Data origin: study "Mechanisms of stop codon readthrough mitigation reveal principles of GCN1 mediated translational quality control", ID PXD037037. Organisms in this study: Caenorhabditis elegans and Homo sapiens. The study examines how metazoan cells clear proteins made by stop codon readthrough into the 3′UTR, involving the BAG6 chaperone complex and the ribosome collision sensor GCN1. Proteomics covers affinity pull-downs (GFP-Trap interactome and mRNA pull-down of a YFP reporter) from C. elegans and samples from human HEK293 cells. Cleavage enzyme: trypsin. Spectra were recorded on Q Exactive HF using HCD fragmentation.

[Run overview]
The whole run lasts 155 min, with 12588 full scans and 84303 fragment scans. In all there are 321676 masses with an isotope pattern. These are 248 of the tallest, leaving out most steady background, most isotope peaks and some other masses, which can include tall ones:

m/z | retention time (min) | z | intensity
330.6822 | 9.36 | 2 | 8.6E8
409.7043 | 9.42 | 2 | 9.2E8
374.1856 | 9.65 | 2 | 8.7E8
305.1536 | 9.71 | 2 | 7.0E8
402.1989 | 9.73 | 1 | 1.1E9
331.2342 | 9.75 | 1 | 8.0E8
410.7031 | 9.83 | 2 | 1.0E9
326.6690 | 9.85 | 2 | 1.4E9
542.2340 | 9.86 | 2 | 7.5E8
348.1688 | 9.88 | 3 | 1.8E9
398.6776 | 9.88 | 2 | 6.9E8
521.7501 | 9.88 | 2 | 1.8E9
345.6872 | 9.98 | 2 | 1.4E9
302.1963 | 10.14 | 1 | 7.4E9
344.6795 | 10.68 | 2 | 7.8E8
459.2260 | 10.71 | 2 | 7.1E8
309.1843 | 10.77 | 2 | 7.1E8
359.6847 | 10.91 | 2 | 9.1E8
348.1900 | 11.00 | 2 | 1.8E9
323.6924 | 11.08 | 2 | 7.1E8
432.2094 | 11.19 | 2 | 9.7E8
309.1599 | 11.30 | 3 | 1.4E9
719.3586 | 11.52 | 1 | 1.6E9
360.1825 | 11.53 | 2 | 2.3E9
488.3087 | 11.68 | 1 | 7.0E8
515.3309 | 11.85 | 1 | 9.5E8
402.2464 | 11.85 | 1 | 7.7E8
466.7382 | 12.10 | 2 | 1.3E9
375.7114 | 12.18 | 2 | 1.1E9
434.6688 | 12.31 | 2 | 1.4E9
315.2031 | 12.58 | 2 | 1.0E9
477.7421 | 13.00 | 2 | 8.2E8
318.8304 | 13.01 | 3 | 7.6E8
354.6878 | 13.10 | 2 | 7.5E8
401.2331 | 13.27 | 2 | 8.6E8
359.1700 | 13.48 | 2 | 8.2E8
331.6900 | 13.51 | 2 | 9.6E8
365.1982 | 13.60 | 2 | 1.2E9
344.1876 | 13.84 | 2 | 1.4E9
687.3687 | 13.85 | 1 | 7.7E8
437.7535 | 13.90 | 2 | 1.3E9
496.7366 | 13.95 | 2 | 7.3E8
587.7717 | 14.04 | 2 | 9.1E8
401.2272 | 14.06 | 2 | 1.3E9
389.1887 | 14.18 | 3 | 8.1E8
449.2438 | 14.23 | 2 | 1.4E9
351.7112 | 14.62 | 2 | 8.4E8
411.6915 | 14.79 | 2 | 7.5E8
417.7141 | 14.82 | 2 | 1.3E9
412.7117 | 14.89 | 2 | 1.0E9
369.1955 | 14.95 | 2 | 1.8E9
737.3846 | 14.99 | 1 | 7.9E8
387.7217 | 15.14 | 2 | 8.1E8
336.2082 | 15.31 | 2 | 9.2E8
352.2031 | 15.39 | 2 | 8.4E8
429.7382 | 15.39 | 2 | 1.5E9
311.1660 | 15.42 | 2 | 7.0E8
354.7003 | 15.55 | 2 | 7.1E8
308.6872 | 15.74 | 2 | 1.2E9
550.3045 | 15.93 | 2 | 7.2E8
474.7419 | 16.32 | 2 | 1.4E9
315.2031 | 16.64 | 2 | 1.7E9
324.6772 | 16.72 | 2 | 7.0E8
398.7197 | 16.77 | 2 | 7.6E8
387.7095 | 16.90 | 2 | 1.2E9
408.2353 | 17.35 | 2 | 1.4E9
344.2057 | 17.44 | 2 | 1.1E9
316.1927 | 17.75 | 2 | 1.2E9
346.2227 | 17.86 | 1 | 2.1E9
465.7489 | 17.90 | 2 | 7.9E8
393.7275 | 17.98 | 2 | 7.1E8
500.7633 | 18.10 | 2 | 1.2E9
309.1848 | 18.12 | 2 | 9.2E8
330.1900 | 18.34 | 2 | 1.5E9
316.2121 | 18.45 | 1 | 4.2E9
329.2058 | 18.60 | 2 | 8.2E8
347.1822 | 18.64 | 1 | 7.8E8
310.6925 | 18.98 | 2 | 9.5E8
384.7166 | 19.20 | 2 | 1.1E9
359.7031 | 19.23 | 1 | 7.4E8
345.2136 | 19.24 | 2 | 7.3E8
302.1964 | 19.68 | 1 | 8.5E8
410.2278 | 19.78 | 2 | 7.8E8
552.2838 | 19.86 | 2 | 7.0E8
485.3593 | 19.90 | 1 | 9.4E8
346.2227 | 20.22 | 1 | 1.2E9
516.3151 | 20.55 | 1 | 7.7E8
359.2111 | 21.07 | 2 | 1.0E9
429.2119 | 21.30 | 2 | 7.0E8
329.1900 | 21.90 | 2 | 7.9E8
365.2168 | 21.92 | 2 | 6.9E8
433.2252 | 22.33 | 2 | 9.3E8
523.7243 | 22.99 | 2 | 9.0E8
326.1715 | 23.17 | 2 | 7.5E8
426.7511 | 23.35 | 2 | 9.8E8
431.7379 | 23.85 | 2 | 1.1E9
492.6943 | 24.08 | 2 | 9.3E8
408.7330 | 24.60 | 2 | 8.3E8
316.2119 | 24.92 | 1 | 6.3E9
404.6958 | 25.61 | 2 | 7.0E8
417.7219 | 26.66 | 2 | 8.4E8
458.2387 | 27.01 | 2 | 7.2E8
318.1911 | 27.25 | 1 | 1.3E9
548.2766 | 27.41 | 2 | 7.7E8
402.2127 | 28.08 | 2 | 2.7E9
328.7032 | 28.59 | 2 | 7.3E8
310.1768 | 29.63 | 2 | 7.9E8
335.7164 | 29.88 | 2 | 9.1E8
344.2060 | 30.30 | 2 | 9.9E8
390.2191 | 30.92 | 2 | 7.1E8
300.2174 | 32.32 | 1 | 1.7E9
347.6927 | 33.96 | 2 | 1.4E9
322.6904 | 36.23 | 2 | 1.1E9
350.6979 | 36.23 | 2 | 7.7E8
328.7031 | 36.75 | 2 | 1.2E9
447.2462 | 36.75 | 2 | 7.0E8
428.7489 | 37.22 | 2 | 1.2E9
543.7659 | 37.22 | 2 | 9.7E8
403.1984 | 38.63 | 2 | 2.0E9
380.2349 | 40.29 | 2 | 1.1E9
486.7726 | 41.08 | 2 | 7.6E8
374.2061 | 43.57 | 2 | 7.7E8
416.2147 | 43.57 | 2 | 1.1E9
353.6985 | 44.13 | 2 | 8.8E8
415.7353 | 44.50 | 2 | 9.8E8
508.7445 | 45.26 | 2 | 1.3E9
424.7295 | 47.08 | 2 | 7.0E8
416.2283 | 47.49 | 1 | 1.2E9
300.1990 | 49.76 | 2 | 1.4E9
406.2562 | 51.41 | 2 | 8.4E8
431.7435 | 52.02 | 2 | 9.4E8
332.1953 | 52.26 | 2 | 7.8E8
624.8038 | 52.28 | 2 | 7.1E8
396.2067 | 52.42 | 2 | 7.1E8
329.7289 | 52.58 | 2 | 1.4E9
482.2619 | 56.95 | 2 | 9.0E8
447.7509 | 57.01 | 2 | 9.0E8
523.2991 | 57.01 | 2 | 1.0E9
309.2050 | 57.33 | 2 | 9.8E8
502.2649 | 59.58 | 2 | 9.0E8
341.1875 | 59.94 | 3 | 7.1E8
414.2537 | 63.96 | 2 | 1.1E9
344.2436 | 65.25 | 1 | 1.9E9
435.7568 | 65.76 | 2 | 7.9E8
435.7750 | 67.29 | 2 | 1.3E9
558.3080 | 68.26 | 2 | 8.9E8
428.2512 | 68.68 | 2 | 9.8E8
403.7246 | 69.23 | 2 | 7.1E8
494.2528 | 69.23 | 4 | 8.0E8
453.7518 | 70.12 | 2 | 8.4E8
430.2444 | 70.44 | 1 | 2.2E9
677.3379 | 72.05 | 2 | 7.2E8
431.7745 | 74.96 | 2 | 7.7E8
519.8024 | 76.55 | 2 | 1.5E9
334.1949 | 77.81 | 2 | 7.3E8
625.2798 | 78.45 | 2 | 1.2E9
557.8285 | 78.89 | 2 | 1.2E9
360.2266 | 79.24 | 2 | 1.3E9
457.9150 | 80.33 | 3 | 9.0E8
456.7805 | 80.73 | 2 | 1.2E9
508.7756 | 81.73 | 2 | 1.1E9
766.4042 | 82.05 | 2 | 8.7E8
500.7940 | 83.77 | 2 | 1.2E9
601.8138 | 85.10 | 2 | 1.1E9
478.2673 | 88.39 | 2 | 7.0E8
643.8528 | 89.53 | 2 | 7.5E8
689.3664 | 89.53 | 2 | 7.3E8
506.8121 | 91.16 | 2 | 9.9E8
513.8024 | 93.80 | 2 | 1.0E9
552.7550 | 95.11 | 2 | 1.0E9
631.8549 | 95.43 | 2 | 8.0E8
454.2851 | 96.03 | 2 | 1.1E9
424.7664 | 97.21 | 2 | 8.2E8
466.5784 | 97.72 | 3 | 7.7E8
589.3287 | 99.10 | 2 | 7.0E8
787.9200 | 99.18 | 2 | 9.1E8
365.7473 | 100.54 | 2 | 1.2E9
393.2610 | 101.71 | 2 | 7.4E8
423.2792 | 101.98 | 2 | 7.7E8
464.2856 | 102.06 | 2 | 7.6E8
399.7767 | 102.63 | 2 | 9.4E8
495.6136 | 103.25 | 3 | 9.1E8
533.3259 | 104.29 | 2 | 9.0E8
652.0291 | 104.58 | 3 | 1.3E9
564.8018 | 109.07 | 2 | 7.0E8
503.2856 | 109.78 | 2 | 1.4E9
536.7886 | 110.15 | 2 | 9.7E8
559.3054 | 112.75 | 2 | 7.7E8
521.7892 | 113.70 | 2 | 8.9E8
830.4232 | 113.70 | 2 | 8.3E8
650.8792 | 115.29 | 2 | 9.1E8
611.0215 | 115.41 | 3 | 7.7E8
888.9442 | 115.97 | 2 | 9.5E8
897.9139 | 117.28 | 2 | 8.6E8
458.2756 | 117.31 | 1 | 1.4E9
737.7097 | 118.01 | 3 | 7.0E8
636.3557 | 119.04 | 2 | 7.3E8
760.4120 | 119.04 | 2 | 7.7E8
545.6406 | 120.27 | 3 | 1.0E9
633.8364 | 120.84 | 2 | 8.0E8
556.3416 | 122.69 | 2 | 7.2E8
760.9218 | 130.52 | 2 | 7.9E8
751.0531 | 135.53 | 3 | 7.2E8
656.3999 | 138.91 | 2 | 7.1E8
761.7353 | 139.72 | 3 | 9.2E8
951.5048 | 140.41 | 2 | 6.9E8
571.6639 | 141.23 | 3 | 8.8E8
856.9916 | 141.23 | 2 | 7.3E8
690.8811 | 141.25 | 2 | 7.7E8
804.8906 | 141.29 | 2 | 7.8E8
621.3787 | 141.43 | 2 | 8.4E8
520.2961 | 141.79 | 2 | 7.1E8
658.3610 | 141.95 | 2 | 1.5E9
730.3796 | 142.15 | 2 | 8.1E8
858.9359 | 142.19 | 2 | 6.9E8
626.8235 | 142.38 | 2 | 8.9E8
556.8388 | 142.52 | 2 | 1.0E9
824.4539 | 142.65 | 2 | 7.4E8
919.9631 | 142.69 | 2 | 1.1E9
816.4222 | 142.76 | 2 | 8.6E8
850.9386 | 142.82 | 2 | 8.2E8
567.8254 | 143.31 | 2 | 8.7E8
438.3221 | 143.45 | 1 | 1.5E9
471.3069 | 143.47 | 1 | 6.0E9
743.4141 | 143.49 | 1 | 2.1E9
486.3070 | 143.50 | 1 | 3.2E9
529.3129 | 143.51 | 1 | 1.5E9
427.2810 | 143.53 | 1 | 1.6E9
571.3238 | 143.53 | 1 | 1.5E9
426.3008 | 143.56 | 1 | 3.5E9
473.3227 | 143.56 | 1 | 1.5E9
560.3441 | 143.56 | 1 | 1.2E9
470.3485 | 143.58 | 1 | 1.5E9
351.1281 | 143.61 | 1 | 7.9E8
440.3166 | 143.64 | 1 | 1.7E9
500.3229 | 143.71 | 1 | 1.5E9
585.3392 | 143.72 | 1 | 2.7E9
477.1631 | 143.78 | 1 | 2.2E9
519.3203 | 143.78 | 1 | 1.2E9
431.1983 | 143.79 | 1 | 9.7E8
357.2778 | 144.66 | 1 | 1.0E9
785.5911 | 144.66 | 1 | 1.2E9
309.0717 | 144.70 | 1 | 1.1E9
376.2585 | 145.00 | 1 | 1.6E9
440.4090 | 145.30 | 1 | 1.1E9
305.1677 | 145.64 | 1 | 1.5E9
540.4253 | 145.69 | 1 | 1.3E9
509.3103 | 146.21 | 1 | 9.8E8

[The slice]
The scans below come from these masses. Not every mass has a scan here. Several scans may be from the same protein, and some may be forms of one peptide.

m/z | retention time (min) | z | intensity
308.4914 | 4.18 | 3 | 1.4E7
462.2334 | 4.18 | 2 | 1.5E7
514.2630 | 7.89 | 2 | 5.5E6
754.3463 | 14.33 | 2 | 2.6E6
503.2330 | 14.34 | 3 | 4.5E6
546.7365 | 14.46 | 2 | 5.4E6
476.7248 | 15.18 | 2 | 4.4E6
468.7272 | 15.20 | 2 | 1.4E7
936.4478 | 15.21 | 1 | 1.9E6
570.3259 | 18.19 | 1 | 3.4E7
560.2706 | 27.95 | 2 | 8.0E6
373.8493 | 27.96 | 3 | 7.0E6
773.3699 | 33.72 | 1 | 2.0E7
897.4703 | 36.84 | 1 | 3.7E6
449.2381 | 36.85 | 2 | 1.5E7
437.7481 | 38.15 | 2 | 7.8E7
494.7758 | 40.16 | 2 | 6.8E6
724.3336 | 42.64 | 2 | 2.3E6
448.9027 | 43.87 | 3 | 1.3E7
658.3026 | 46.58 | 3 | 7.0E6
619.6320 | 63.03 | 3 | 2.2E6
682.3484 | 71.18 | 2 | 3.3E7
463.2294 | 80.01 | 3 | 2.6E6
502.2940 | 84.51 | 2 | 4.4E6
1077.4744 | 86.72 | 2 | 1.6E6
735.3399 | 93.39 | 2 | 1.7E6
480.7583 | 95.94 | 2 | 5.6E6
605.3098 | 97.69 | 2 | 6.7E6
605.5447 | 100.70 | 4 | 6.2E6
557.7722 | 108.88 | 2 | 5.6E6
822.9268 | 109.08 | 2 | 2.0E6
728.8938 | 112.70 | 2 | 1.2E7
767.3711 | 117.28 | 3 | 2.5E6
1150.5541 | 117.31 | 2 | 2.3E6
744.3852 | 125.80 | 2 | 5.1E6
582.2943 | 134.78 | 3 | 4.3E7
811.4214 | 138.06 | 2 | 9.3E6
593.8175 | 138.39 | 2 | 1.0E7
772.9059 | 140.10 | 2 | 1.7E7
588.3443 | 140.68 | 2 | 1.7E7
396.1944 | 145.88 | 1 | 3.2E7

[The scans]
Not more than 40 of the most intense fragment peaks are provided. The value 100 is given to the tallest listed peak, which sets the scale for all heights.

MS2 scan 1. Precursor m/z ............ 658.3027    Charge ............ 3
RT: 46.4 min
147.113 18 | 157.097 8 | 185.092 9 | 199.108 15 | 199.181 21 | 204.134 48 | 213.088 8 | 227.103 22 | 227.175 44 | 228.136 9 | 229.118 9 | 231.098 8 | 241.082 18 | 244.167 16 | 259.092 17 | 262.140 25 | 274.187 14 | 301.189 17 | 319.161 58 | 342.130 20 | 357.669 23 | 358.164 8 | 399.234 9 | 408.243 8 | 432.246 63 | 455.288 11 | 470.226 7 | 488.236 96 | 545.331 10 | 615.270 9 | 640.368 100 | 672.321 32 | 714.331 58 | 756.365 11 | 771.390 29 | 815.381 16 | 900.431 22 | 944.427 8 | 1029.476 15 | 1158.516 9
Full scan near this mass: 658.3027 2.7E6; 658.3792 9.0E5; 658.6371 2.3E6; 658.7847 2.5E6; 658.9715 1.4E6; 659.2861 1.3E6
Best hit: KVEDAEVEEETPEPEDK
Match confidence: firm
Source protein: Equilibrative nucleoside transporter 3 (ent-2, Q93871)
Peak annotations: 147.113: y1, 262.140: y2, 342.130: internal PED, 357.669: y6++, 358.164: internal EVE, 470.226: y4-H2O, 488.236: y4, 672.321: b6, 714.331: y6, 771.390: b7, 815.381: y7, 900.431: b8, 944.427: y8, 1029.476: b9, 1158.516: b10

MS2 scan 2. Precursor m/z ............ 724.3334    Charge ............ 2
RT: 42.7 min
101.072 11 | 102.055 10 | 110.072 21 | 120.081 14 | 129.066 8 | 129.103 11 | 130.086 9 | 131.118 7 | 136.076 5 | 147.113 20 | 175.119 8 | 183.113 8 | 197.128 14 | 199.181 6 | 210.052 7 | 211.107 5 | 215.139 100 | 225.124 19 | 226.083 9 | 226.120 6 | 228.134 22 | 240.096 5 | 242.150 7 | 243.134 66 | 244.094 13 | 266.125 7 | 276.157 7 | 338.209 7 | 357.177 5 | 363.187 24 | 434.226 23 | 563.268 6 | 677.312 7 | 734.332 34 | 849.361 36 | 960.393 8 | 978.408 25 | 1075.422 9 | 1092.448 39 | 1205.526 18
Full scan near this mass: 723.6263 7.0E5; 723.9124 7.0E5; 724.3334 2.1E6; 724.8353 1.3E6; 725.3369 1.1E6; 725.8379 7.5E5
Best hit: ELLNEDGNEASEK
Match confidence: firm
Source protein: Cytochrome P450 (cyp-32a1, Q27472)
Peak annotations: 102.055: a1, 129.103: y1-H2O, 130.086: y1-NH3, 147.113: y1, 215.139: a2, 225.124: b2-H2O, 226.083: internal NE-H2O, 228.134: internal LN, 243.134: b2, 244.094: internal NE, 276.157: y2, 338.209: b3-H2O, 357.177: internal LNE, 363.187: y3, 434.226: y4, 563.268: y5, 677.312: y6, 734.332: y7, 849.361: y8, 960.393: y9-H2O, 978.408: y9, 1075.422: y10-NH3, 1092.448: y10, 1205.526: y11

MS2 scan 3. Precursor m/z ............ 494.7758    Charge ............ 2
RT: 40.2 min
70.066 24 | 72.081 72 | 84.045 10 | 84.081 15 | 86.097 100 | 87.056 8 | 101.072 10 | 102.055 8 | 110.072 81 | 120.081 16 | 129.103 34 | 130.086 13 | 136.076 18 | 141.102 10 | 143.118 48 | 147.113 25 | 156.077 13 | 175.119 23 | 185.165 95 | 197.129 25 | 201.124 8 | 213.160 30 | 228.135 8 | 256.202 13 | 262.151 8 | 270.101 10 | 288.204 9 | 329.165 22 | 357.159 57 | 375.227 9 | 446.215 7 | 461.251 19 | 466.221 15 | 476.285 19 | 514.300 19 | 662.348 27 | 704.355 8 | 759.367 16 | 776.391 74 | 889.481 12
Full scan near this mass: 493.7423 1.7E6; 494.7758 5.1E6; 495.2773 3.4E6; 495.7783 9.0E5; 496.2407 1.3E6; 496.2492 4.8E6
Best hit: VLNGETISR
Match confidence: firm
Source protein: EGF-like domain-containing protein (kola-2, Q21850)
Peak annotations: 72.081: immonium V, 84.045: immonium E-H2O, 86.097: immonium L/I, 87.056: immonium N, 102.055: immonium E, 175.119: y1, 185.165: a2, 201.124: internal IS, 213.160: b2, 228.135: internal LN, 262.151: y2, 476.285: y4, 662.348: y6, 759.367: y7-NH3, 776.391: y7, 889.481: y8

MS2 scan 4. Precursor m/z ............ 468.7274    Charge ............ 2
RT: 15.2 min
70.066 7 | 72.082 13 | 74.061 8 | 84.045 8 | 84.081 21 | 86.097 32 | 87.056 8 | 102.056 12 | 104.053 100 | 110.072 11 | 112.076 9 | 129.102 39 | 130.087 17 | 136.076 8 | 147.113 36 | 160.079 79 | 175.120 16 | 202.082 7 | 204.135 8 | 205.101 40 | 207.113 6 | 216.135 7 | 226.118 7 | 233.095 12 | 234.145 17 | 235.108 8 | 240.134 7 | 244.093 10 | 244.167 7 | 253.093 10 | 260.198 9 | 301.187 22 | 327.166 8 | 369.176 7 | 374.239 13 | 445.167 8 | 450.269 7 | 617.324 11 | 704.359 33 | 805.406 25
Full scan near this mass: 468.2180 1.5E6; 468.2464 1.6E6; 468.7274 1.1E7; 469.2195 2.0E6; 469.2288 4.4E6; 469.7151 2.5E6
Best hit: MTSNENLK
Match confidence: firm
Source protein: CUB_2 domain-containing protein (C34H4.2, O45143)
Peak annotations: 74.061: immonium T, 84.045: immonium E-H2O, 84.081: immonium K-NH3, 86.097: immonium L/I, 87.056: immonium N, 102.056: immonium E, 104.053: immonium M, 129.102: y1-H2O, 130.087: y1-NH3, 147.113: y1, 202.082: internal SN, 205.101: a2, 233.095: b2, 244.093: internal NE, 260.198: y2, 374.239: y3, 445.167: internal SNEN, 617.324: y5, 704.359: y6, 805.406: y7

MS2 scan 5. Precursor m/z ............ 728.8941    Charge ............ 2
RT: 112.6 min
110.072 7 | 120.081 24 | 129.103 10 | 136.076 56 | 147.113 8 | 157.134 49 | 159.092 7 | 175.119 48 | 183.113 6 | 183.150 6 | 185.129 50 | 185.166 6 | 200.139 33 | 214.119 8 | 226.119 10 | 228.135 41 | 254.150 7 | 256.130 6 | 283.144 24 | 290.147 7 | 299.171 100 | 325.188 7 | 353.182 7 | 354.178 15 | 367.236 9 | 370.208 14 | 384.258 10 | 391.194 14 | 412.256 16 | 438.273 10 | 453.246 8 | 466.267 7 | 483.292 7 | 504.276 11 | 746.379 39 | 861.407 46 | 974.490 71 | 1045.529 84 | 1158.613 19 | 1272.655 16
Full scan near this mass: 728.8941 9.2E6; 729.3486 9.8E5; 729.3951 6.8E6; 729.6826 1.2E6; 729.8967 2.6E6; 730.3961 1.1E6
Best hit: ALNLALDNQLTDR
Match confidence: firm
Source protein: EGF-like domain-containing protein (kola-2, Q21850)
Peak annotations: 157.134: a2, 175.119: y1, 185.129: b2, 200.139: internal LN-CO, 228.135: internal LN, 290.147: y2, 299.171: b3, 384.258: a4, 391.194: y3, 412.256: b4, 466.267: b5-NH3, 483.292: b5, 504.276: y4, 746.379: y6, 861.407: y7, 974.490: y8, 1045.529: y9, 1158.613: y10, 1272.655: y11

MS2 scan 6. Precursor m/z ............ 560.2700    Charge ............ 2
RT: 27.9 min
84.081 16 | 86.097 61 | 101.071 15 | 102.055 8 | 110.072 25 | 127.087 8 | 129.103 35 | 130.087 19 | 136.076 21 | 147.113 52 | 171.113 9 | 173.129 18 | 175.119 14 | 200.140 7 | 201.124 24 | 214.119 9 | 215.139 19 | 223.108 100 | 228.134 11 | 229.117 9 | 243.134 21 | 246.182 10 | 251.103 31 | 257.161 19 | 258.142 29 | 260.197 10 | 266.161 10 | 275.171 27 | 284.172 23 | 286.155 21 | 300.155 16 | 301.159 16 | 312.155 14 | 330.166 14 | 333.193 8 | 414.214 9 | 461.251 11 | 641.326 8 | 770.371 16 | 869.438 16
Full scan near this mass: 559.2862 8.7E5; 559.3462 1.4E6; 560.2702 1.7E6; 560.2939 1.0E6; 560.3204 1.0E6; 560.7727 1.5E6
Best hit: SYVEEEVHK
Match confidence: firm
Source protein: Protein DDI1 homolog 1 (ddi-1, Q17569)
Peak annotations: 84.081: immonium K-NH3, 102.055: immonium E, 110.072: immonium H, 129.103: y1-H2O, 130.087: y1-NH3, 136.076: immonium Y, 147.113: y1, 201.124: internal VE-CO, 223.108: a2, 229.117: internal VE, 251.103: b2, 266.161: y2-H2O, 284.172: y2, 641.326: y5, 770.371: y6, 869.438: y7

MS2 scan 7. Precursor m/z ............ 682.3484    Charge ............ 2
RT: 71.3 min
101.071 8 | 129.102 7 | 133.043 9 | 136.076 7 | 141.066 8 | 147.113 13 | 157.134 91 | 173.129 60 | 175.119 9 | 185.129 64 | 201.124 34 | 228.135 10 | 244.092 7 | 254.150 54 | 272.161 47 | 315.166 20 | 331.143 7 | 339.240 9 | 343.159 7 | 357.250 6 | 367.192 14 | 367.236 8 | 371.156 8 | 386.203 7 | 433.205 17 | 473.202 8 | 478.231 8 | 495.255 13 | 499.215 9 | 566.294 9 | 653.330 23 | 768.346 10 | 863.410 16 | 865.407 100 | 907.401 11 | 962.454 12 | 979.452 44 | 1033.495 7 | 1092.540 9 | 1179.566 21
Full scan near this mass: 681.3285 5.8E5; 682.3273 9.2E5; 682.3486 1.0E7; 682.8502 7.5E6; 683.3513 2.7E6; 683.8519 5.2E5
Best hit: AISINPDSAQGYK
Match confidence: firm
Source protein: STI1 domain-containing protein (hip-1, G5EE04)
Peak annotations: 101.071: immonium Q, 129.102: y1-H2O, 136.076: immonium Y, 147.113: y1, 157.134: a2, 173.129: internal IS-CO, 185.129: b2, 201.124: internal IS, 228.135: internal IN, 254.150: b3-H2O, 272.161: b3, 315.166: internal SIN, 367.192: y3, 367.236: b4-H2O, 371.156: internal PDSA, 433.205: y8++, 478.231: y4-NH3, 495.255: y4, 499.215: internal PDSAQ, 566.294: y5, 653.330: y6, 768.346: y7, 865.407: y8, 979.452: y9, 1092.540: y10, 1179.566: y11

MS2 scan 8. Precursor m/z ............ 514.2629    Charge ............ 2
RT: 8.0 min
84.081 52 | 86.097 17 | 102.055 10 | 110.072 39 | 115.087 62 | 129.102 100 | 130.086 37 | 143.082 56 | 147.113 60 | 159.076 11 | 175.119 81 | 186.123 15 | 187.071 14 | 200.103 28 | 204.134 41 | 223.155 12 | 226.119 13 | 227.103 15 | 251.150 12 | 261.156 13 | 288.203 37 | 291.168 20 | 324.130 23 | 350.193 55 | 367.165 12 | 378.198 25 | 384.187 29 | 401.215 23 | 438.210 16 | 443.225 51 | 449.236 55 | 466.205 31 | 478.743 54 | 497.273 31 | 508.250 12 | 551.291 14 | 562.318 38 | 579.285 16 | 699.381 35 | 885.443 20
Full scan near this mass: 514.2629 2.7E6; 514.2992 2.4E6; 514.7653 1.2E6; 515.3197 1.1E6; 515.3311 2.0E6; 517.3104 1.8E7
Best hit: AAGEHIASSGK
Match confidence: firm
Source protein: G domain-containing protein (C18B2.5, H2KYV3)
Peak annotations: 84.081: immonium K-NH3, 86.097: immonium L/I, 102.055: immonium E, 110.072: immonium H, 115.087: a2, 129.102: y1-H2O, 130.086: y1-NH3, 143.082: b2, 147.113: y1, 159.076: internal AS, 186.123: y2-H2O, 187.071: internal GE, 200.103: b3, 204.134: y2, 223.155: internal HI-CO, 251.150: internal HI, 291.168: y3, 324.130: internal GEH, 350.193: y7++, 378.198: y4, 438.210: a5, 443.225: y9++, 449.236: y5, 466.205: b5, 478.743: y10++, 551.291: a6, 562.318: y6, 579.285: b6, 699.381: y7, 885.443: y9

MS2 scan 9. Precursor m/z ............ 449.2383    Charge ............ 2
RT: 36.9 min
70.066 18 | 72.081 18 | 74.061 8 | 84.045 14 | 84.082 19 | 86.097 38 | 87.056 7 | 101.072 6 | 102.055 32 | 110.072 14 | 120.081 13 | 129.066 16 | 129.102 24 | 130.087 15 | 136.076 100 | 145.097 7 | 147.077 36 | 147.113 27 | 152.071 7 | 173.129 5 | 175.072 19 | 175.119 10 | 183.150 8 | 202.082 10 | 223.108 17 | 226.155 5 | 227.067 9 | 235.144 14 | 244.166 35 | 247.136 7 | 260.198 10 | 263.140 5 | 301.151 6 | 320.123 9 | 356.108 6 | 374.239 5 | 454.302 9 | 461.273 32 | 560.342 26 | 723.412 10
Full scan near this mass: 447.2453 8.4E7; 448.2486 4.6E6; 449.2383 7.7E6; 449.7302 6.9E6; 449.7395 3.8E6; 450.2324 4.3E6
Best hit: SSYVSNLK
Match confidence: firm
Source protein: CUB_2 domain-containing protein (C34H4.2, O45143)
Peak annotations: 72.081: immonium V, 84.082: immonium K-NH3, 86.097: immonium L/I, 87.056: immonium N, 129.102: y1-H2O, 130.087: y1-NH3, 136.076: immonium Y, 147.077: a2, 147.113: y1, 175.072: b2, 202.082: internal SN, 235.144: internal YV-CO, 260.198: y2, 263.140: internal YV, 301.151: internal VSN, 320.123: b3-H2O, 374.239: y3, 461.273: y4, 560.342: y5, 723.412: y6

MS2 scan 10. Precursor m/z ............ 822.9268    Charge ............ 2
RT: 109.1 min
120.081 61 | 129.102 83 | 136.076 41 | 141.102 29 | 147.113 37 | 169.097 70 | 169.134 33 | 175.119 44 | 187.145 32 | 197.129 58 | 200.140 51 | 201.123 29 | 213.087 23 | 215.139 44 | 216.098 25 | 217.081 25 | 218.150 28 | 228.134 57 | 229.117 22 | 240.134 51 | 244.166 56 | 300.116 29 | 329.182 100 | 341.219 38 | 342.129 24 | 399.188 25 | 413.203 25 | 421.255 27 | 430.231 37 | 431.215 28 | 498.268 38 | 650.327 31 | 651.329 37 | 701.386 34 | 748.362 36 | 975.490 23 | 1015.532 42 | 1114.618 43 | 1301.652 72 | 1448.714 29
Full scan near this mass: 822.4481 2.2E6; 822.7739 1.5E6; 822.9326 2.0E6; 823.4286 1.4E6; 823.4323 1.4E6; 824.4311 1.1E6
Best hit: VPFPTQNIYSPPER
Match confidence: good
Source protein: DUF3810 domain-containing protein (C23H3.2, H2KYX4)
Peak annotations: 120.081: immonium F, 136.076: immonium Y, 169.134: a2, 175.119: y1, 197.129: b2, 498.268: y4, 651.329: y11++, 748.362: y6, 975.490: y8, 1301.652: y11, 1448.714: y12

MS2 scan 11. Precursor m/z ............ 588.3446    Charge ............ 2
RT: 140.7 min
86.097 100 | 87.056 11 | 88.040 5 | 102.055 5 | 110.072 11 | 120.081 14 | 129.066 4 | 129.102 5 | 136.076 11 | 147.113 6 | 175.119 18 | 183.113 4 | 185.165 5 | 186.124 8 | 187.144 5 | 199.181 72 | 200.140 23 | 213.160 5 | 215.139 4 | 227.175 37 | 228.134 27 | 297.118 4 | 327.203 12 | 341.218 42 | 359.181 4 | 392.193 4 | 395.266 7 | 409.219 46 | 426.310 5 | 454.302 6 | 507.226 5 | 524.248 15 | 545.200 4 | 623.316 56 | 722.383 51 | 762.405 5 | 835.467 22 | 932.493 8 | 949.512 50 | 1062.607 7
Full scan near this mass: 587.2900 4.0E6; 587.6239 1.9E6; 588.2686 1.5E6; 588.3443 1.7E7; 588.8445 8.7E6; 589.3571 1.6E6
Best hit: LLNLVVDSFR
Match confidence: firm
Source protein: SRP54-type proteins GTP-binding domain-containing protein (CELE_F38A1.8, G4RYA5)
Peak annotations: 86.097: immonium L/I, 87.056: immonium N, 88.040: immonium D, 120.081: immonium F, 175.119: y1, 185.165: internal LV-CO, 199.181: a2, 200.140: internal LN-CO, 213.160: internal LV, 227.175: b2, 228.134: internal LN, 327.203: internal NLV, 341.218: b3, 392.193: y3-NH3, 409.219: y3, 426.310: a4, 454.302: b4, 524.248: y4, 623.316: y5, 722.383: y6, 835.467: y7, 949.512: y8

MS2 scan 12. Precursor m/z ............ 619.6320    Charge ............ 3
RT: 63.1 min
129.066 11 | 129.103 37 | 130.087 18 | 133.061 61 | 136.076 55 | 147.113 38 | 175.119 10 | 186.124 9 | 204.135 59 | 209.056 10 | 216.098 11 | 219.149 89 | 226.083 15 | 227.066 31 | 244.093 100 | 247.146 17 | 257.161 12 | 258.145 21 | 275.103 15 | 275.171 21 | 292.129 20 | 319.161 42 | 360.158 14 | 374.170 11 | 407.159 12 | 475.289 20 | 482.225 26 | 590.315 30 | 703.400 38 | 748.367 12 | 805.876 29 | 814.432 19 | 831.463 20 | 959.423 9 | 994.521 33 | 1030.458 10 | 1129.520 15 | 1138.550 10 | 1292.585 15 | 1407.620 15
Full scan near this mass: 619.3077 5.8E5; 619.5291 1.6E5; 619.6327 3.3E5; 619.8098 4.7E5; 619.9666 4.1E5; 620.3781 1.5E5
Best hit: FVDSSGNLRNDAVYN[+0.9840]GK
Match confidence: good
Source protein: EGF-like domain-containing protein (kola-2, Q21850)
Peak annotations: 129.103: y1-H2O, 130.087: y1-NH3, 136.076: immonium Y, 147.113: y1, 186.124: y2-H2O, 204.135: y2, 219.149: a2, 247.146: b2, 319.161: y3, 482.225: y4, 748.367: y14++, 805.876: y15++

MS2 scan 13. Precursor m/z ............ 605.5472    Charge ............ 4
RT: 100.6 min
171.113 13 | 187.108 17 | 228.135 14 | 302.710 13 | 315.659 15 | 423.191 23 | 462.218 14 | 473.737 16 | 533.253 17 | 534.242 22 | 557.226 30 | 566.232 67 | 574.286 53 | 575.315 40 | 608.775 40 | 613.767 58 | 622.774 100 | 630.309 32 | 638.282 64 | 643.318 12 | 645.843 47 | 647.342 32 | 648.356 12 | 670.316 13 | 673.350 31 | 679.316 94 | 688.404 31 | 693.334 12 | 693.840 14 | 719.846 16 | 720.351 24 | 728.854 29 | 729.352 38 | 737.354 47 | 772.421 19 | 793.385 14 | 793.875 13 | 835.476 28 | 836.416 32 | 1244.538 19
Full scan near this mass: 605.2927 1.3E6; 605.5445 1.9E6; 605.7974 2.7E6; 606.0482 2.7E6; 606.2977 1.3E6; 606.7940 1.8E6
Best hit: TREFLWQEGHTAFANPADAEK via the M+1 peak
Match confidence: fair
Source protein: proline--tRNA ligase (pars-1, Q22620), if the peptide is right
Peak annotations: 315.659: y6++, 462.218: y4, 533.253: y5, 574.286: b9++, 630.309: y6, 647.342: b5, 693.334: b11++, 693.840: b11++ isotope, 719.846: b12-H2O++, 720.351: b12-NH3++, 728.854: b12++, 729.352: b12++ isotope, 793.385: b13-H2O++, 793.875: b13-NH3++

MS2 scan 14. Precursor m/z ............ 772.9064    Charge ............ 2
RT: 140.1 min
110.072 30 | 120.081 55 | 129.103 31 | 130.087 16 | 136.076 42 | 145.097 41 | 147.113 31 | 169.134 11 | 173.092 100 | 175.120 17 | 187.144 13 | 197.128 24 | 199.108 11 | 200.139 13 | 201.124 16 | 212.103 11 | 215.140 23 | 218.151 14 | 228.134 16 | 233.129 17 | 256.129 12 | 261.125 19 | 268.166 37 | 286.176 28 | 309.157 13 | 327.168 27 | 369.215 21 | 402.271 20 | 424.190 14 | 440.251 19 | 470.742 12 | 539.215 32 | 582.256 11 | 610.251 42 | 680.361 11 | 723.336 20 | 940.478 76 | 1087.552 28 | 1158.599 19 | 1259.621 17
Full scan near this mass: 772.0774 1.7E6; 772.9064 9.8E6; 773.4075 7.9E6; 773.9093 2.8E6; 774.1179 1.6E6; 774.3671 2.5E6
Best hit: TALTAFPYYDAIAK
Match confidence: firm
Source protein: EGF-like domain-containing protein (kola-2, Q21850)
Peak annotations: 120.081: immonium F, 129.103: y1-H2O, 130.087: y1-NH3, 136.076: immonium Y, 145.097: a2, 147.113: y1, 173.092: b2, 187.144: internal LT-CO, 197.128: internal LT-H2O, 200.139: y2-H2O, 201.124: y2-NH3, 215.140: internal LT, 218.151: y2, 233.129: internal PY-CO, 261.125: internal PY, 268.166: b3-H2O, 286.176: b3, 369.215: b4-H2O, 402.271: y4, 424.190: internal PYY, 440.251: b5-H2O, 470.742: y8++, 539.215: internal PYYD, 610.251: internal PYYDA, 680.361: y6, 723.336: internal PYYDAI, 940.478: y8, 1087.552: y9, 1259.621: y11

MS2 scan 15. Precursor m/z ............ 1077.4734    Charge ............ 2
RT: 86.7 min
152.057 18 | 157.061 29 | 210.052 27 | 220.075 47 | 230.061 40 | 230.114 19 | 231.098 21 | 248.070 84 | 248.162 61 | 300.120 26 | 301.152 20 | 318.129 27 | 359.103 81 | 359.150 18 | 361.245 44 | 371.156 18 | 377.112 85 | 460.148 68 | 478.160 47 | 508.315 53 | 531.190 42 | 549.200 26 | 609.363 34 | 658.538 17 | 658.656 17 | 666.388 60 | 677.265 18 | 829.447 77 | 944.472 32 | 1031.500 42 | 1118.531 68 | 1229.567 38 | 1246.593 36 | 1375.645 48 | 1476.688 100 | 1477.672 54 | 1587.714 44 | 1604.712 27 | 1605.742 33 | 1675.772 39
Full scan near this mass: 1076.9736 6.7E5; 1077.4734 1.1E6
Best hit: C[+57.0215]SETAQTEQSSDYGTFLTK via the M+1 peak
Match confidence: firm
Source protein: EGF-like domain-containing protein (kola-2, Q21850)
Peak annotations: 220.075: a2, 230.061: b2-H2O, 230.114: internal QT, 231.098: internal ET, 248.070: b2, 248.162: y2, 300.120: internal SET-H2O, 301.152: internal TAQ, 318.129: internal SET, 359.103: b3-H2O, 361.245: y3, 377.112: b3, 460.148: b4-H2O, 478.160: b4, 508.315: y4, 531.190: b5-H2O, 549.200: b5, 609.363: y5, 666.388: y6, 677.265: b6, 829.447: y7, 944.472: y8, 1031.500: y9, 1118.531: y10, 1229.567: y11-NH3, 1246.593: y11, 1375.645: y12, 1476.688: y13, 1587.714: y14-NH3, 1604.712: y14, 1675.772: y15

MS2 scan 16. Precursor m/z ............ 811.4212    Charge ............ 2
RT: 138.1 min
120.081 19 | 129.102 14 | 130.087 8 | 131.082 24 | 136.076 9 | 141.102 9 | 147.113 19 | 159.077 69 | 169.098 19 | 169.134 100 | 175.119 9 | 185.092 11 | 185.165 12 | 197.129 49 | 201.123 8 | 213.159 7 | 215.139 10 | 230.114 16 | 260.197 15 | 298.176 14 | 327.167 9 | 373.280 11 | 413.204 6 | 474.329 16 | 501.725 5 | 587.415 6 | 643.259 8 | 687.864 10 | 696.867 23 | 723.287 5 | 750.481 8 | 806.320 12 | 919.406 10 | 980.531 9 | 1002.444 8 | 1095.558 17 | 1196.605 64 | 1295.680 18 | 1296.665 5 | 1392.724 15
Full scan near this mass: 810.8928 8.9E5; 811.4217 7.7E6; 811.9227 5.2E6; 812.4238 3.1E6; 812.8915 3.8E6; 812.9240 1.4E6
Best hit: SAAPVTDDDYLTLLK
Match confidence: firm
Source protein: EGF-like domain-containing protein (kola-2, Q21850)
Peak annotations: 129.102: y1-H2O, 130.087: y1-NH3, 131.082: a2, 136.076: immonium Y, 141.102: internal AP-CO, 147.113: y1, 159.077: b2, 169.098: internal AP, 169.134: internal PV-CO, 197.129: internal PV, 201.123: internal VT, 215.139: internal LT, 230.114: b3, 260.197: y2, 298.176: internal PVT, 327.167: b4, 373.280: y3, 413.204: internal PVTD, 474.329: y4, 587.415: y5, 643.259: internal PVTDDD, 687.864: y12-H2O++, 696.867: y12++, 750.481: y6, 980.531: y8, 1095.558: y9, 1196.605: y10, 1295.680: y11, 1392.724: y12

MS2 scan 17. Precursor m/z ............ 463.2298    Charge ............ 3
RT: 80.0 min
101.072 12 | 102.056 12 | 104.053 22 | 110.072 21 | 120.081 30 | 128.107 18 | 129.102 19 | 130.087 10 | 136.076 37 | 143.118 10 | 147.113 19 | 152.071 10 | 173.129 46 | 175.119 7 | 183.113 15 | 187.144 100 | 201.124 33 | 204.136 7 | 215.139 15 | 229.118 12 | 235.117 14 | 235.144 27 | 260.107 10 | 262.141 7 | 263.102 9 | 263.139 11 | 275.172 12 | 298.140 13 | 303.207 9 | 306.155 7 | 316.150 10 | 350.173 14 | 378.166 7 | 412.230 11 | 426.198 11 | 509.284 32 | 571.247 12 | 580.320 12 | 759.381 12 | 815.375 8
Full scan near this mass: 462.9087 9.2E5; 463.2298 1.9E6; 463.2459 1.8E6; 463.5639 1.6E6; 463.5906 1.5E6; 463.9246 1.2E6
Best hit: TIGAMVMIHGDDK
Match confidence: good
Source protein: proline--tRNA ligase (pars-1, Q22620)
Peak annotations: 104.053: immonium M, 110.072: immonium H, 129.102: y1-H2O, 130.087: y1-NH3, 147.113: y1, 187.144: a2, 215.139: b2, 260.107: internal GAM, 262.141: y2, 571.247: y5, 815.375: y7

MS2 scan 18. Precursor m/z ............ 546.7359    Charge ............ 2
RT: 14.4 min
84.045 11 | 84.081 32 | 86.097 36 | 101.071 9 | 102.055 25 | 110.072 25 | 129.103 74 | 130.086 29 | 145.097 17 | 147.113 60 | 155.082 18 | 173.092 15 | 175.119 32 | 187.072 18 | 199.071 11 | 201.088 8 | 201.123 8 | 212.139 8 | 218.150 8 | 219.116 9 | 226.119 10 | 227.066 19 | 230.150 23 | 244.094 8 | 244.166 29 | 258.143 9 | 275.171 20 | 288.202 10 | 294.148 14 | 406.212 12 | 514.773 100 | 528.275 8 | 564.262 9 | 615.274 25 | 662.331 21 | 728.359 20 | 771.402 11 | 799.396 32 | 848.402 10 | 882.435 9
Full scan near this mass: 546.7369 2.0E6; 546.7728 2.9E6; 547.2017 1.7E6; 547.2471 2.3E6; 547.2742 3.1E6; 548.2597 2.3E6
Best hit: EDGEGAQMGAK
Match confidence: firm
Source protein: proline--tRNA ligase (pars-1, Q22620)
Peak annotations: 84.045: immonium E-H2O, 84.081: immonium K-NH3, 101.071: immonium Q, 102.055: a1, 129.103: y1-H2O, 130.086: y1-NH3, 147.113: y1, 201.123: y2-NH3, 218.150: y2, 227.066: b2-H2O, 244.094: internal GEG, 258.143: y3-NH3, 275.171: y3, 406.212: y4, 662.331: y7, 848.402: y9

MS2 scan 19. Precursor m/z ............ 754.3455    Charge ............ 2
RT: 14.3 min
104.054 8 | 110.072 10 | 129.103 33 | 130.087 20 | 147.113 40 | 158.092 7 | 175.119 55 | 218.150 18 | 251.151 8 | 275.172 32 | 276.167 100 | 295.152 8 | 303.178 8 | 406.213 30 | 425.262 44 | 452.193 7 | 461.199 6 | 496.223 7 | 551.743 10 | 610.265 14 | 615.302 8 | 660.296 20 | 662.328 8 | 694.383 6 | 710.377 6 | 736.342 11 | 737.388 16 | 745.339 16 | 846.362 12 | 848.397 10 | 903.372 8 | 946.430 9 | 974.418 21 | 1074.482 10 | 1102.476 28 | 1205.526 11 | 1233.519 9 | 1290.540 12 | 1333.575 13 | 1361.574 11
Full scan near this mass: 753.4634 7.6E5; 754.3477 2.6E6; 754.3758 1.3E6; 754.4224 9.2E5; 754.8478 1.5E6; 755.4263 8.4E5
Compared with scan 18, the neutral mass is about 415.22 Da heavier. Recurring here: that scan's y1, y2, y3, y4, y7 and y9.
Best hit: ASTREDGEGAQMGAK
Match confidence: firm
Source protein: proline--tRNA ligase (pars-1, Q22620)
Peak annotations: 104.054: immonium M, 129.103: y1-H2O, 130.087: y1-NH3, 147.113: y1, 218.150: y2, 275.172: y3, 406.213: y4, 452.193: b9++, 551.743: b11++, 660.296: b6, 662.328: y7, 745.339: precursor-H2O++, 846.362: b8, 848.397: y9, 903.372: b9, 946.430: a10, 974.418: b10, 1074.482: a11, 1102.476: b11, 1205.526: a12, 1233.519: b12, 1290.540: b13, 1333.575: a14, 1361.574: b14

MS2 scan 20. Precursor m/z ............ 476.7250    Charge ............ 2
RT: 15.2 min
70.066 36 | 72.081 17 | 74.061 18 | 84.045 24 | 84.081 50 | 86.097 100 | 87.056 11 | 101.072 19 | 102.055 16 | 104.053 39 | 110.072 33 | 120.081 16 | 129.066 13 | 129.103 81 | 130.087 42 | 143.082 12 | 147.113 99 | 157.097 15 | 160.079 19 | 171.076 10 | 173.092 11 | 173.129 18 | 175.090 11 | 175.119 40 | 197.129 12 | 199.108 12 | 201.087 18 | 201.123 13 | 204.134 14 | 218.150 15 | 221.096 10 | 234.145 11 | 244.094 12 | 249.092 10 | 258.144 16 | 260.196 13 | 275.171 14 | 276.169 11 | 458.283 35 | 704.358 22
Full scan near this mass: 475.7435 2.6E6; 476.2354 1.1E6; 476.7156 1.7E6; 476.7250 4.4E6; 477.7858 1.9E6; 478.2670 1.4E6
Compared with scan 4, the neutral mass is about 16.00 Da heavier. The peaks in common include that scan's y1, y2 and y6. Moved by the same mass: scan 4's b2 to 249.092.
Best hit: M[+15.9949]TSNENLK
Match confidence: good
Source protein: CUB_2 domain-containing protein (C34H4.2, O45143)
Peak annotations: 74.061: immonium T, 84.045: immonium E-H2O, 84.081: immonium K-NH3, 86.097: immonium L/I, 87.056: immonium N, 102.055: immonium E, 104.053: immonium M, 129.103: y1-H2O, 130.087: y1-NH3, 147.113: y1, 221.096: a2, 249.092: b2, 260.196: y2, 704.358: y6

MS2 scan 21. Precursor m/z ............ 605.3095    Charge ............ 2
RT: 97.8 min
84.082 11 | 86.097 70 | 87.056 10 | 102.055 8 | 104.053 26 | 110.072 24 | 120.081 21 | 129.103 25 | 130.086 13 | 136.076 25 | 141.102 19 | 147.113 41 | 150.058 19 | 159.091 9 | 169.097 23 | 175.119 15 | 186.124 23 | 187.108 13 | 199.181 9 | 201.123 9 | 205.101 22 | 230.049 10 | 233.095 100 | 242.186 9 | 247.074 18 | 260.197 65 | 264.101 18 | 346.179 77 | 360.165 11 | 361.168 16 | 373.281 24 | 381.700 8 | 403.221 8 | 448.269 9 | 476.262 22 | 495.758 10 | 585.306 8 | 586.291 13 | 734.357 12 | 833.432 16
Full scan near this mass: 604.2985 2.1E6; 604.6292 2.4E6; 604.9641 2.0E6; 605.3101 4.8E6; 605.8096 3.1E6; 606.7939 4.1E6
Best hit: APVAHPPYINM
Match confidence: firm
Source protein: Histone 24 (his-24, P10771)
Peak annotations: 86.097: immonium L/I, 87.056: immonium N, 104.053: immonium M, 110.072: immonium H, 136.076: immonium Y, 141.102: a2, 150.058: y1, 169.097: b2, 247.074: y2-NH3, 264.101: y2, 448.269: a5, 476.262: b5, 585.306: internal PPYIN, 734.357: y6, 833.432: b8

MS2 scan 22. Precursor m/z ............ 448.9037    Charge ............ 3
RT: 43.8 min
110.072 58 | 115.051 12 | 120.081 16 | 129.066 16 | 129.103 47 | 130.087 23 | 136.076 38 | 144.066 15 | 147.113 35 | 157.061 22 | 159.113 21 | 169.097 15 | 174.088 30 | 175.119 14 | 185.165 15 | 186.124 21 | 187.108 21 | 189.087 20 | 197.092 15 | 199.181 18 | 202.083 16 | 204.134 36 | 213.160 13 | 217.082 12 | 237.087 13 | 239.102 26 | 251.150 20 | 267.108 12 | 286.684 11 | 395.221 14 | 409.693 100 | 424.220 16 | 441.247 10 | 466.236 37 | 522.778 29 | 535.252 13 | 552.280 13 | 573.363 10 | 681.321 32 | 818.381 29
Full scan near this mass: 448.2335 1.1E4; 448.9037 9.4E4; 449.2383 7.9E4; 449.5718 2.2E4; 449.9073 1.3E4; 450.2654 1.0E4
Best hit: NSVLLHEQGYGK
Match confidence: firm
Source protein: SRP54-type proteins GTP-binding domain-containing protein (CELE_F38A1.8, G4RYA5)
Peak annotations: 110.072: immonium H, 129.103: y1-H2O, 130.087: y1-NH3, 136.076: immonium Y, 147.113: y1, 174.088: a2, 185.165: internal VL-CO, 186.124: y2-H2O, 187.108: y2-NH3, 202.083: b2, 204.134: y2, 213.160: internal VL, 251.150: internal LH, 267.108: internal HE, 409.693: y7++, 424.220: y4, 466.236: y8++, 522.778: y9++, 535.252: y5-NH3, 552.280: y5, 681.321: y6, 818.381: y7

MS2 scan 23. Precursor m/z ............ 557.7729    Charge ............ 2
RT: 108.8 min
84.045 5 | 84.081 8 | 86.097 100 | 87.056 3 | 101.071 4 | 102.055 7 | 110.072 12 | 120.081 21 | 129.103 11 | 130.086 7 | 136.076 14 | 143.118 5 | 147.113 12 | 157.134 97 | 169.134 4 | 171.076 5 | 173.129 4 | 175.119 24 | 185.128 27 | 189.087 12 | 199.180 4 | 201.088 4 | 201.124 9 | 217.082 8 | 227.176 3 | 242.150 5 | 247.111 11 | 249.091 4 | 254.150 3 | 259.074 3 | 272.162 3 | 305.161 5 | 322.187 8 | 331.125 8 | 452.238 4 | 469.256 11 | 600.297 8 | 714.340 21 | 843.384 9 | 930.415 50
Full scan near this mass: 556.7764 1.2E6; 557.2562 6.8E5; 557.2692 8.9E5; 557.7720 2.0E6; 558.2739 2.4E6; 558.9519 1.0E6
Best hit: ALSENMFFR
Match confidence: firm
Source protein: Protein DDI1 homolog 1 (ddi-1, Q17569)
Peak annotations: 84.045: immonium E-H2O, 86.097: immonium L/I, 87.056: immonium N, 102.055: immonium E, 120.081: immonium F, 157.134: a2, 173.129: internal LS-CO, 175.119: y1, 185.128: b2, 189.087: internal SE-CO, 201.124: internal LS, 217.082: internal SE, 254.150: b3-H2O, 272.162: b3, 305.161: y2-NH3, 322.187: y2, 331.125: internal SEN, 469.256: y3, 600.297: y4, 714.340: y5, 843.384: y6, 930.415: y7

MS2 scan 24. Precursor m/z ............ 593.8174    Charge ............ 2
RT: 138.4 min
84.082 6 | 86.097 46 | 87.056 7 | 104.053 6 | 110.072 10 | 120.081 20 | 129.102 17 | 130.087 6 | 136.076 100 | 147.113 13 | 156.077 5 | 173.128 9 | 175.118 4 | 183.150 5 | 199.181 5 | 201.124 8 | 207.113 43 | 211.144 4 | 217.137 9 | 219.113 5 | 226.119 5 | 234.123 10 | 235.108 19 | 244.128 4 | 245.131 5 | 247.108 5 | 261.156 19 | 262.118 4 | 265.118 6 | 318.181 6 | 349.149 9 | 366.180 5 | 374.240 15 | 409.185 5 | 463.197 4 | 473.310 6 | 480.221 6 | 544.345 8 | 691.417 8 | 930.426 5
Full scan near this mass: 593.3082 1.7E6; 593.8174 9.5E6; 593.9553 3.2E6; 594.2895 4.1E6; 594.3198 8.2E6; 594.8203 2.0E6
Best hit: YANFFAVLNK
Match confidence: firm
Source protein: EGF-like domain-containing protein (kola-2, Q21850)
Peak annotations: 84.082: immonium K-NH3, 86.097: immonium L/I, 87.056: immonium N, 120.081: immonium F, 129.102: y1-H2O, 130.087: y1-NH3, 136.076: immonium Y, 147.113: y1, 207.113: a2, 219.113: internal FA, 234.123: internal NF-CO, 235.108: b2, 244.128: y2-NH3, 261.156: y2, 262.118: internal NF, 318.181: internal FAV, 349.149: b3, 366.180: internal FFA, 374.240: y3, 409.185: internal NFF, 473.310: y4, 480.221: internal ANFF, 544.345: y5, 691.417: y6

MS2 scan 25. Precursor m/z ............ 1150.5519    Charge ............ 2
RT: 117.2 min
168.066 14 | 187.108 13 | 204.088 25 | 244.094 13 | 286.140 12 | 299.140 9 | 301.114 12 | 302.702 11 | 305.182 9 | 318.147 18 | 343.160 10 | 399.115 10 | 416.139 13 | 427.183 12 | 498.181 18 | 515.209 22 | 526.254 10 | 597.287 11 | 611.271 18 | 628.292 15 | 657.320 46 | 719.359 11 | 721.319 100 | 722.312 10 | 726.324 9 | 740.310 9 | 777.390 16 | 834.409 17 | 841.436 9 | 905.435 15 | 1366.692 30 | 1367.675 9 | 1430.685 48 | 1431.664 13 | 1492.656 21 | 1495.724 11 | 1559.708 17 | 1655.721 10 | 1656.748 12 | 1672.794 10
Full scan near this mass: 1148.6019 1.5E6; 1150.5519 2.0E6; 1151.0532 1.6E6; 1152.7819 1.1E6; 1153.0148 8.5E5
Best hit: IDNEGVIEPEEAVALPM[+15.9949]GDSAK
Match confidence: good
Source protein: STI1 domain-containing protein (hip-1, G5EE04)
Peak annotations: 286.140: internal EGV, 301.114: internal NEG, 305.182: y3, 343.160: b3, 416.139: internal DNEG, 427.183: internal PEEA, 597.287: internal PEEAVA, 611.271: b6-NH3, 628.292: b6, 657.320: y7-CH4SO, 721.319: y7, 834.409: y8, 841.436: y9-CH4SO, 905.435: y9, 1430.685: y14, 1495.724: y15-CH4SO, 1559.708: y15, 1672.794: y16

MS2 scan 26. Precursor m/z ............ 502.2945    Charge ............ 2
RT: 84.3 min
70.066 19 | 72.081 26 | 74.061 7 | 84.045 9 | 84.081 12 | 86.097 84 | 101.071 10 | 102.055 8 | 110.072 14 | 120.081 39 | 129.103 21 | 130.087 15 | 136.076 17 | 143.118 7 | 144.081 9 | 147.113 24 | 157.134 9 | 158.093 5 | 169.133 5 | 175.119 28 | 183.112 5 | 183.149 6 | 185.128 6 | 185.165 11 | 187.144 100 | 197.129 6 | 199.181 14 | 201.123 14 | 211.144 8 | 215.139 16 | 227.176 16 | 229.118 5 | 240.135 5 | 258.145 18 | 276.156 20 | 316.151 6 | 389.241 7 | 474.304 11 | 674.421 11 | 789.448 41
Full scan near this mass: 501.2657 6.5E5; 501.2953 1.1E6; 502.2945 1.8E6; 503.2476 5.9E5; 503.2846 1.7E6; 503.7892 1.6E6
Best hit: TIDSLIVSR
Match confidence: firm
Source protein: SRP54-type proteins GTP-binding domain-containing protein (CELE_F38A1.8, G4RYA5)
Peak annotations: 72.081: immonium V, 74.061: a1, 86.097: immonium L/I, 158.093: y1-NH3, 175.119: y1, 183.112: internal SL-H2O, 187.144: a2, 197.129: b2-H2O, 199.181: internal LI-CO, 201.123: internal SL, 215.139: b2, 227.176: internal LI, 229.118: internal ID, 316.151: internal IDS, 474.304: y4, 674.421: y6, 789.448: y7

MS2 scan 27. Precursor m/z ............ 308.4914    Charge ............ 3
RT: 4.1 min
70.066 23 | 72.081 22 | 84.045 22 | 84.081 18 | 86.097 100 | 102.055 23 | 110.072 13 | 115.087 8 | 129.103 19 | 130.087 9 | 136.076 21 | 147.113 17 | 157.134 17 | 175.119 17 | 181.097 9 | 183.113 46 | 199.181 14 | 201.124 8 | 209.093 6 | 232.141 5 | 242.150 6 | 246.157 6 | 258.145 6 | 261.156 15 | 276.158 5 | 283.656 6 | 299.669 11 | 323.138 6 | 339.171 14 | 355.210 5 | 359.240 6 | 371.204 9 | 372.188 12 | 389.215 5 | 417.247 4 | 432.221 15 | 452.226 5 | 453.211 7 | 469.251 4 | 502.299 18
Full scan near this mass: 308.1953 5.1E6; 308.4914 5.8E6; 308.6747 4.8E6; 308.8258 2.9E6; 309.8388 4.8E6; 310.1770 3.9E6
Best hit: EVEPNAHK
Match confidence: firm
Source protein: STI1 domain-containing protein (hip-1, G5EE04)
Peak annotations: 70.066: immonium P, 72.081: immonium V, 84.045: immonium E-H2O, 84.081: immonium K-NH3, 102.055: a1, 110.072: immonium H, 129.103: y1-H2O, 130.087: y1-NH3, 147.113: y1, 201.124: a2, 283.656: y5++, 339.171: y6-H2O++, 355.210: y3, 452.226: y4-NH3, 469.251: y4

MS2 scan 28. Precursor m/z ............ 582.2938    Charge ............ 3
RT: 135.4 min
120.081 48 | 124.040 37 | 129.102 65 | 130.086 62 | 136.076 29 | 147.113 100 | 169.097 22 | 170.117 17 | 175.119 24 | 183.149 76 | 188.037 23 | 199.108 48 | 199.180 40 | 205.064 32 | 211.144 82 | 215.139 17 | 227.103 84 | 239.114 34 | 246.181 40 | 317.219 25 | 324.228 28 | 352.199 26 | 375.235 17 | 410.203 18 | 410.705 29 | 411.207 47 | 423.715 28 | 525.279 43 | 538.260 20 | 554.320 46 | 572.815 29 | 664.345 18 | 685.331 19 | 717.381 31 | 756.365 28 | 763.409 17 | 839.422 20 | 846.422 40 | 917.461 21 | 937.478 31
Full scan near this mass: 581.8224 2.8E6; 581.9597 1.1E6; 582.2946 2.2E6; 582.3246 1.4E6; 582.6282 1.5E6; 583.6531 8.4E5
Best hit: THIADFAPEVAW[+31.9898]VTR
Match confidence: good
Source protein: proline--tRNA ligase (pars-1, Q22620)
Peak annotations: 120.081: immonium F, 175.119: y1, 239.114: b2, 352.199: b3, 375.235: y3, 538.260: b5, 664.345: y5, 685.331: b6, 756.365: b7, 763.409: y6

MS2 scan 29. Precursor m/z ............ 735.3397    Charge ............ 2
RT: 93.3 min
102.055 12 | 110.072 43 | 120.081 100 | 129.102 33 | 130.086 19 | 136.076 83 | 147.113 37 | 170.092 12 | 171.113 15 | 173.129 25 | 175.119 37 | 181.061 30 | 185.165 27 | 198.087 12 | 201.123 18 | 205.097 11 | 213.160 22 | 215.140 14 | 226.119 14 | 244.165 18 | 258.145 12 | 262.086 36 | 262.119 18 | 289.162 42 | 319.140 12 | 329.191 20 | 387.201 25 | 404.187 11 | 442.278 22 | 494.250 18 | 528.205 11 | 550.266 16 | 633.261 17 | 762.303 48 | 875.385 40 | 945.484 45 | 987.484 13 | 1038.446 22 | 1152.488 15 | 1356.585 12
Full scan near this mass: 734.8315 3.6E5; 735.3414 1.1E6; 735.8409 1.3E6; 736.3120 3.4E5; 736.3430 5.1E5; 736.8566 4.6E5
Best hit: LGFNYIENDDNR
Match confidence: firm
Source protein: EGF-like domain-containing protein (kola-2, Q21850)
Peak annotations: 102.055: immonium E, 120.081: immonium F, 136.076: immonium Y, 171.113: b2, 175.119: y1, 205.097: internal GF, 262.119: internal FN, 289.162: y2, 319.140: internal GFN, 404.187: y3, 633.261: y5, 762.303: y6, 875.385: y7, 1038.446: y8, 1152.488: y9, 1356.585: y11

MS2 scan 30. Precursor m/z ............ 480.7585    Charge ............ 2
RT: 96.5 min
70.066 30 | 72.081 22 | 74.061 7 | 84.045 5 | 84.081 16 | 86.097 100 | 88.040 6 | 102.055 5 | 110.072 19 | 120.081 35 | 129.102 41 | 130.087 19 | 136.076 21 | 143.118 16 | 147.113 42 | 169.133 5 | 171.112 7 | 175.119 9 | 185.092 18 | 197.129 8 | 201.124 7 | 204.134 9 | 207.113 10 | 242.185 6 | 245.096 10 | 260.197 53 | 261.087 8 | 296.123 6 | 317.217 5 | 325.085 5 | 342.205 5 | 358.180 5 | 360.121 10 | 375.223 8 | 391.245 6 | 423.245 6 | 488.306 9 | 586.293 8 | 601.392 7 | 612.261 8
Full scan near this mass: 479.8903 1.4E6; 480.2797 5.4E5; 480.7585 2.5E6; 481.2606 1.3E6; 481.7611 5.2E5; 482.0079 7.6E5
Best hit: DPM[+15.9949]ILDLK
Match confidence: good
Next best: DP[+15.9949]MILDLK [speculative]
Source protein: CUB_2 domain-containing protein (C34H4.2, O45143)
Peak annotations (best match): 70.066: immonium P, 84.081: immonium K-NH3, 86.097: immonium L/I, 88.040: a1, 129.102: y1-H2O, 130.087: y1-NH3, 147.113: y1, 185.092: a2, 242.185: y2-H2O, 245.096: internal PM[+15.9949], 260.197: y2, 296.123: b3-CH4SO, 342.205: internal ILD, 358.180: internal PM[+15.9949]I, 360.121: b3, 375.223: y3, 391.245: y7-CH4SO++, 423.245: y7++, 488.306: y4, 586.293: b5, 601.392: y5

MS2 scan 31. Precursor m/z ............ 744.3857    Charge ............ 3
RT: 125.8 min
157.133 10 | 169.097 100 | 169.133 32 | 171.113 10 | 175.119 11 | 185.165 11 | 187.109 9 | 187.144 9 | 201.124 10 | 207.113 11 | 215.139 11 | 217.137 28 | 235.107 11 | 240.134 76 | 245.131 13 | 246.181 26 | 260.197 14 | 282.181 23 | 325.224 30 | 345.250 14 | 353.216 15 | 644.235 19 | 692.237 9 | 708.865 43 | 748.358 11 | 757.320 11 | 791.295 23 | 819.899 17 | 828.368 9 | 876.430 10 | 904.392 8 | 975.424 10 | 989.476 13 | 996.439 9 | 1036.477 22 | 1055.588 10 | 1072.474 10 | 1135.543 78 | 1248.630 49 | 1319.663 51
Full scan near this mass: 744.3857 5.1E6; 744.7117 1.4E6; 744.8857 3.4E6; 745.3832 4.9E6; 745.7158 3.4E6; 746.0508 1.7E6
Best hit: none found

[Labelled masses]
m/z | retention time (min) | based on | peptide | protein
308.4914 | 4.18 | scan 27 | EVEPNAHK | hip-1
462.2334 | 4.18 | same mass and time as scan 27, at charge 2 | EVEPNAHK | hip-1
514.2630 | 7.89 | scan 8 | AAGEHIASSGK | C18B2.5
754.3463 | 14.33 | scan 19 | ASTREDGEGAQMGAK | pars-1
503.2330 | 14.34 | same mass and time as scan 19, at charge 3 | ASTREDGEGAQMGAK | pars-1
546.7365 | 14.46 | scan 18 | EDGEGAQMGAK | pars-1
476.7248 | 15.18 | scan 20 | M[+15.9949]TSNENLK | C34H4.2
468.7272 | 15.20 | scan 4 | MTSNENLK | C34H4.2
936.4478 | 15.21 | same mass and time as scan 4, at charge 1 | MTSNENLK | C34H4.2
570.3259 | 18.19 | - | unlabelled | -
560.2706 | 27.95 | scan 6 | SYVEEEVHK | ddi-1
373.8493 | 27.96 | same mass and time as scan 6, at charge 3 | SYVEEEVHK | ddi-1
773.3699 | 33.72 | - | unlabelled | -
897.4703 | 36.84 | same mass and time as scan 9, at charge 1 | SSYVSNLK | C34H4.2
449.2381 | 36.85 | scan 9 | SSYVSNLK | C34H4.2
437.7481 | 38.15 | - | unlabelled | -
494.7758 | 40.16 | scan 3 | VLNGETISR | kola-2
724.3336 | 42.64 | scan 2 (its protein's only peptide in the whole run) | ELLNEDGNEASEK | cyp-32a1 (rests on one peptide)
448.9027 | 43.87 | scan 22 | NSVLLHEQGYGK | SRP54-type proteins GTP-binding domain-containing protein (G4RYA5)
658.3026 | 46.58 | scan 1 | KVEDAEVEEETPEPEDK | ent-2
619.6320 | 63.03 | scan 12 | FVDSSGNLRNDAVYN[+0.9840]GK | kola-2
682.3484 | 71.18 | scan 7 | AISINPDSAQGYK | hip-1
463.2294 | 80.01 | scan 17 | TIGAMVMIHGDDK | pars-1
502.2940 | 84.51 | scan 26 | TIDSLIVSR | SRP54-type proteins GTP-binding domain-containing protein (G4RYA5)
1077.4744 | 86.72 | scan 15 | C[+57.0215]SETAQTEQSSDYGTFLTK via the M+1 peak | kola-2
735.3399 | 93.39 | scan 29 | LGFNYIENDDNR | kola-2
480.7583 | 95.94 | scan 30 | DPM[+15.9949]ILDLK (site uncertain) | C34H4.2
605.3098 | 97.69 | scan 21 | APVAHPPYINM | his-24
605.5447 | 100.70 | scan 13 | TREFLWQEGHTAFANPADAEK via the M+1 peak (uncertain) | pars-1, if the peptide is right
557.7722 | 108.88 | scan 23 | ALSENMFFR | ddi-1
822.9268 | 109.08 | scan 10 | VPFPTQNIYSPPER | C23H3.2
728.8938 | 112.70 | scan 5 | ALNLALDNQLTDR | kola-2
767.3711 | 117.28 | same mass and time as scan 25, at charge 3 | IDNEGVIEPEEAVALPM[+15.9949]GDSAK | hip-1
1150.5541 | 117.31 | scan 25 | IDNEGVIEPEEAVALPM[+15.9949]GDSAK | hip-1
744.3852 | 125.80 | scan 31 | unlabelled | -
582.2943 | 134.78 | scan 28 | THIADFAPEVAW[+31.9898]VTR | pars-1
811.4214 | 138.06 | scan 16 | SAAPVTDDDYLTLLK | kola-2
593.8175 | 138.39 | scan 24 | YANFFAVLNK | kola-2
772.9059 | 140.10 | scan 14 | TALTAFPYYDAIAK | kola-2
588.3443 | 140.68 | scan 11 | LLNLVVDSFR | SRP54-type proteins GTP-binding domain-containing protein (G4RYA5)
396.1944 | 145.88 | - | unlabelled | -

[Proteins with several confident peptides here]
- Scans 3, 5, 12, 14, 15, 16, 24 and 29: 8 peptides of EGF-like domain-containing protein (kola-2, Q21850). These scans cover residues 580-608, 837-853, 923-931, 1098-1110, 1753-1764, 1777-1790 and 1853-1867 of its 1943 residues.
- Scans 4, 9, 20 and 30: 3 peptides of CUB_2 domain-containing protein (C34H4.2, O45143). These scans cover residues 20-27 and 158-173 of its 449 residues.
- Scans 6 and 23: 2 peptides of Protein DDI1 homolog 1 (ddi-1, Q17569). These scans cover residues 146-154 and 190-198 of its 389 residues.
- Scans 7, 25 and 27: 3 peptides of STI1 domain-containing protein (hip-1, G5EE04). These scans cover residues 84-105, 175-187 and 224-231 of its 422 residues.
- Scans 11, 22 and 26: 3 peptides of SRP54-type proteins GTP-binding domain-containing protein (CELE_F38A1.8, G4RYA5). These scans cover residues 83-92, 153-161 and 472-483 of its 625 residues.
- Scans 17, 18, 19 and 28: 4 peptides of proline--tRNA ligase (pars-1, Q22620). These scans cover residues 167-181, 354-366 and 531-545 of its 581 residues. Scan 13 may belong here too.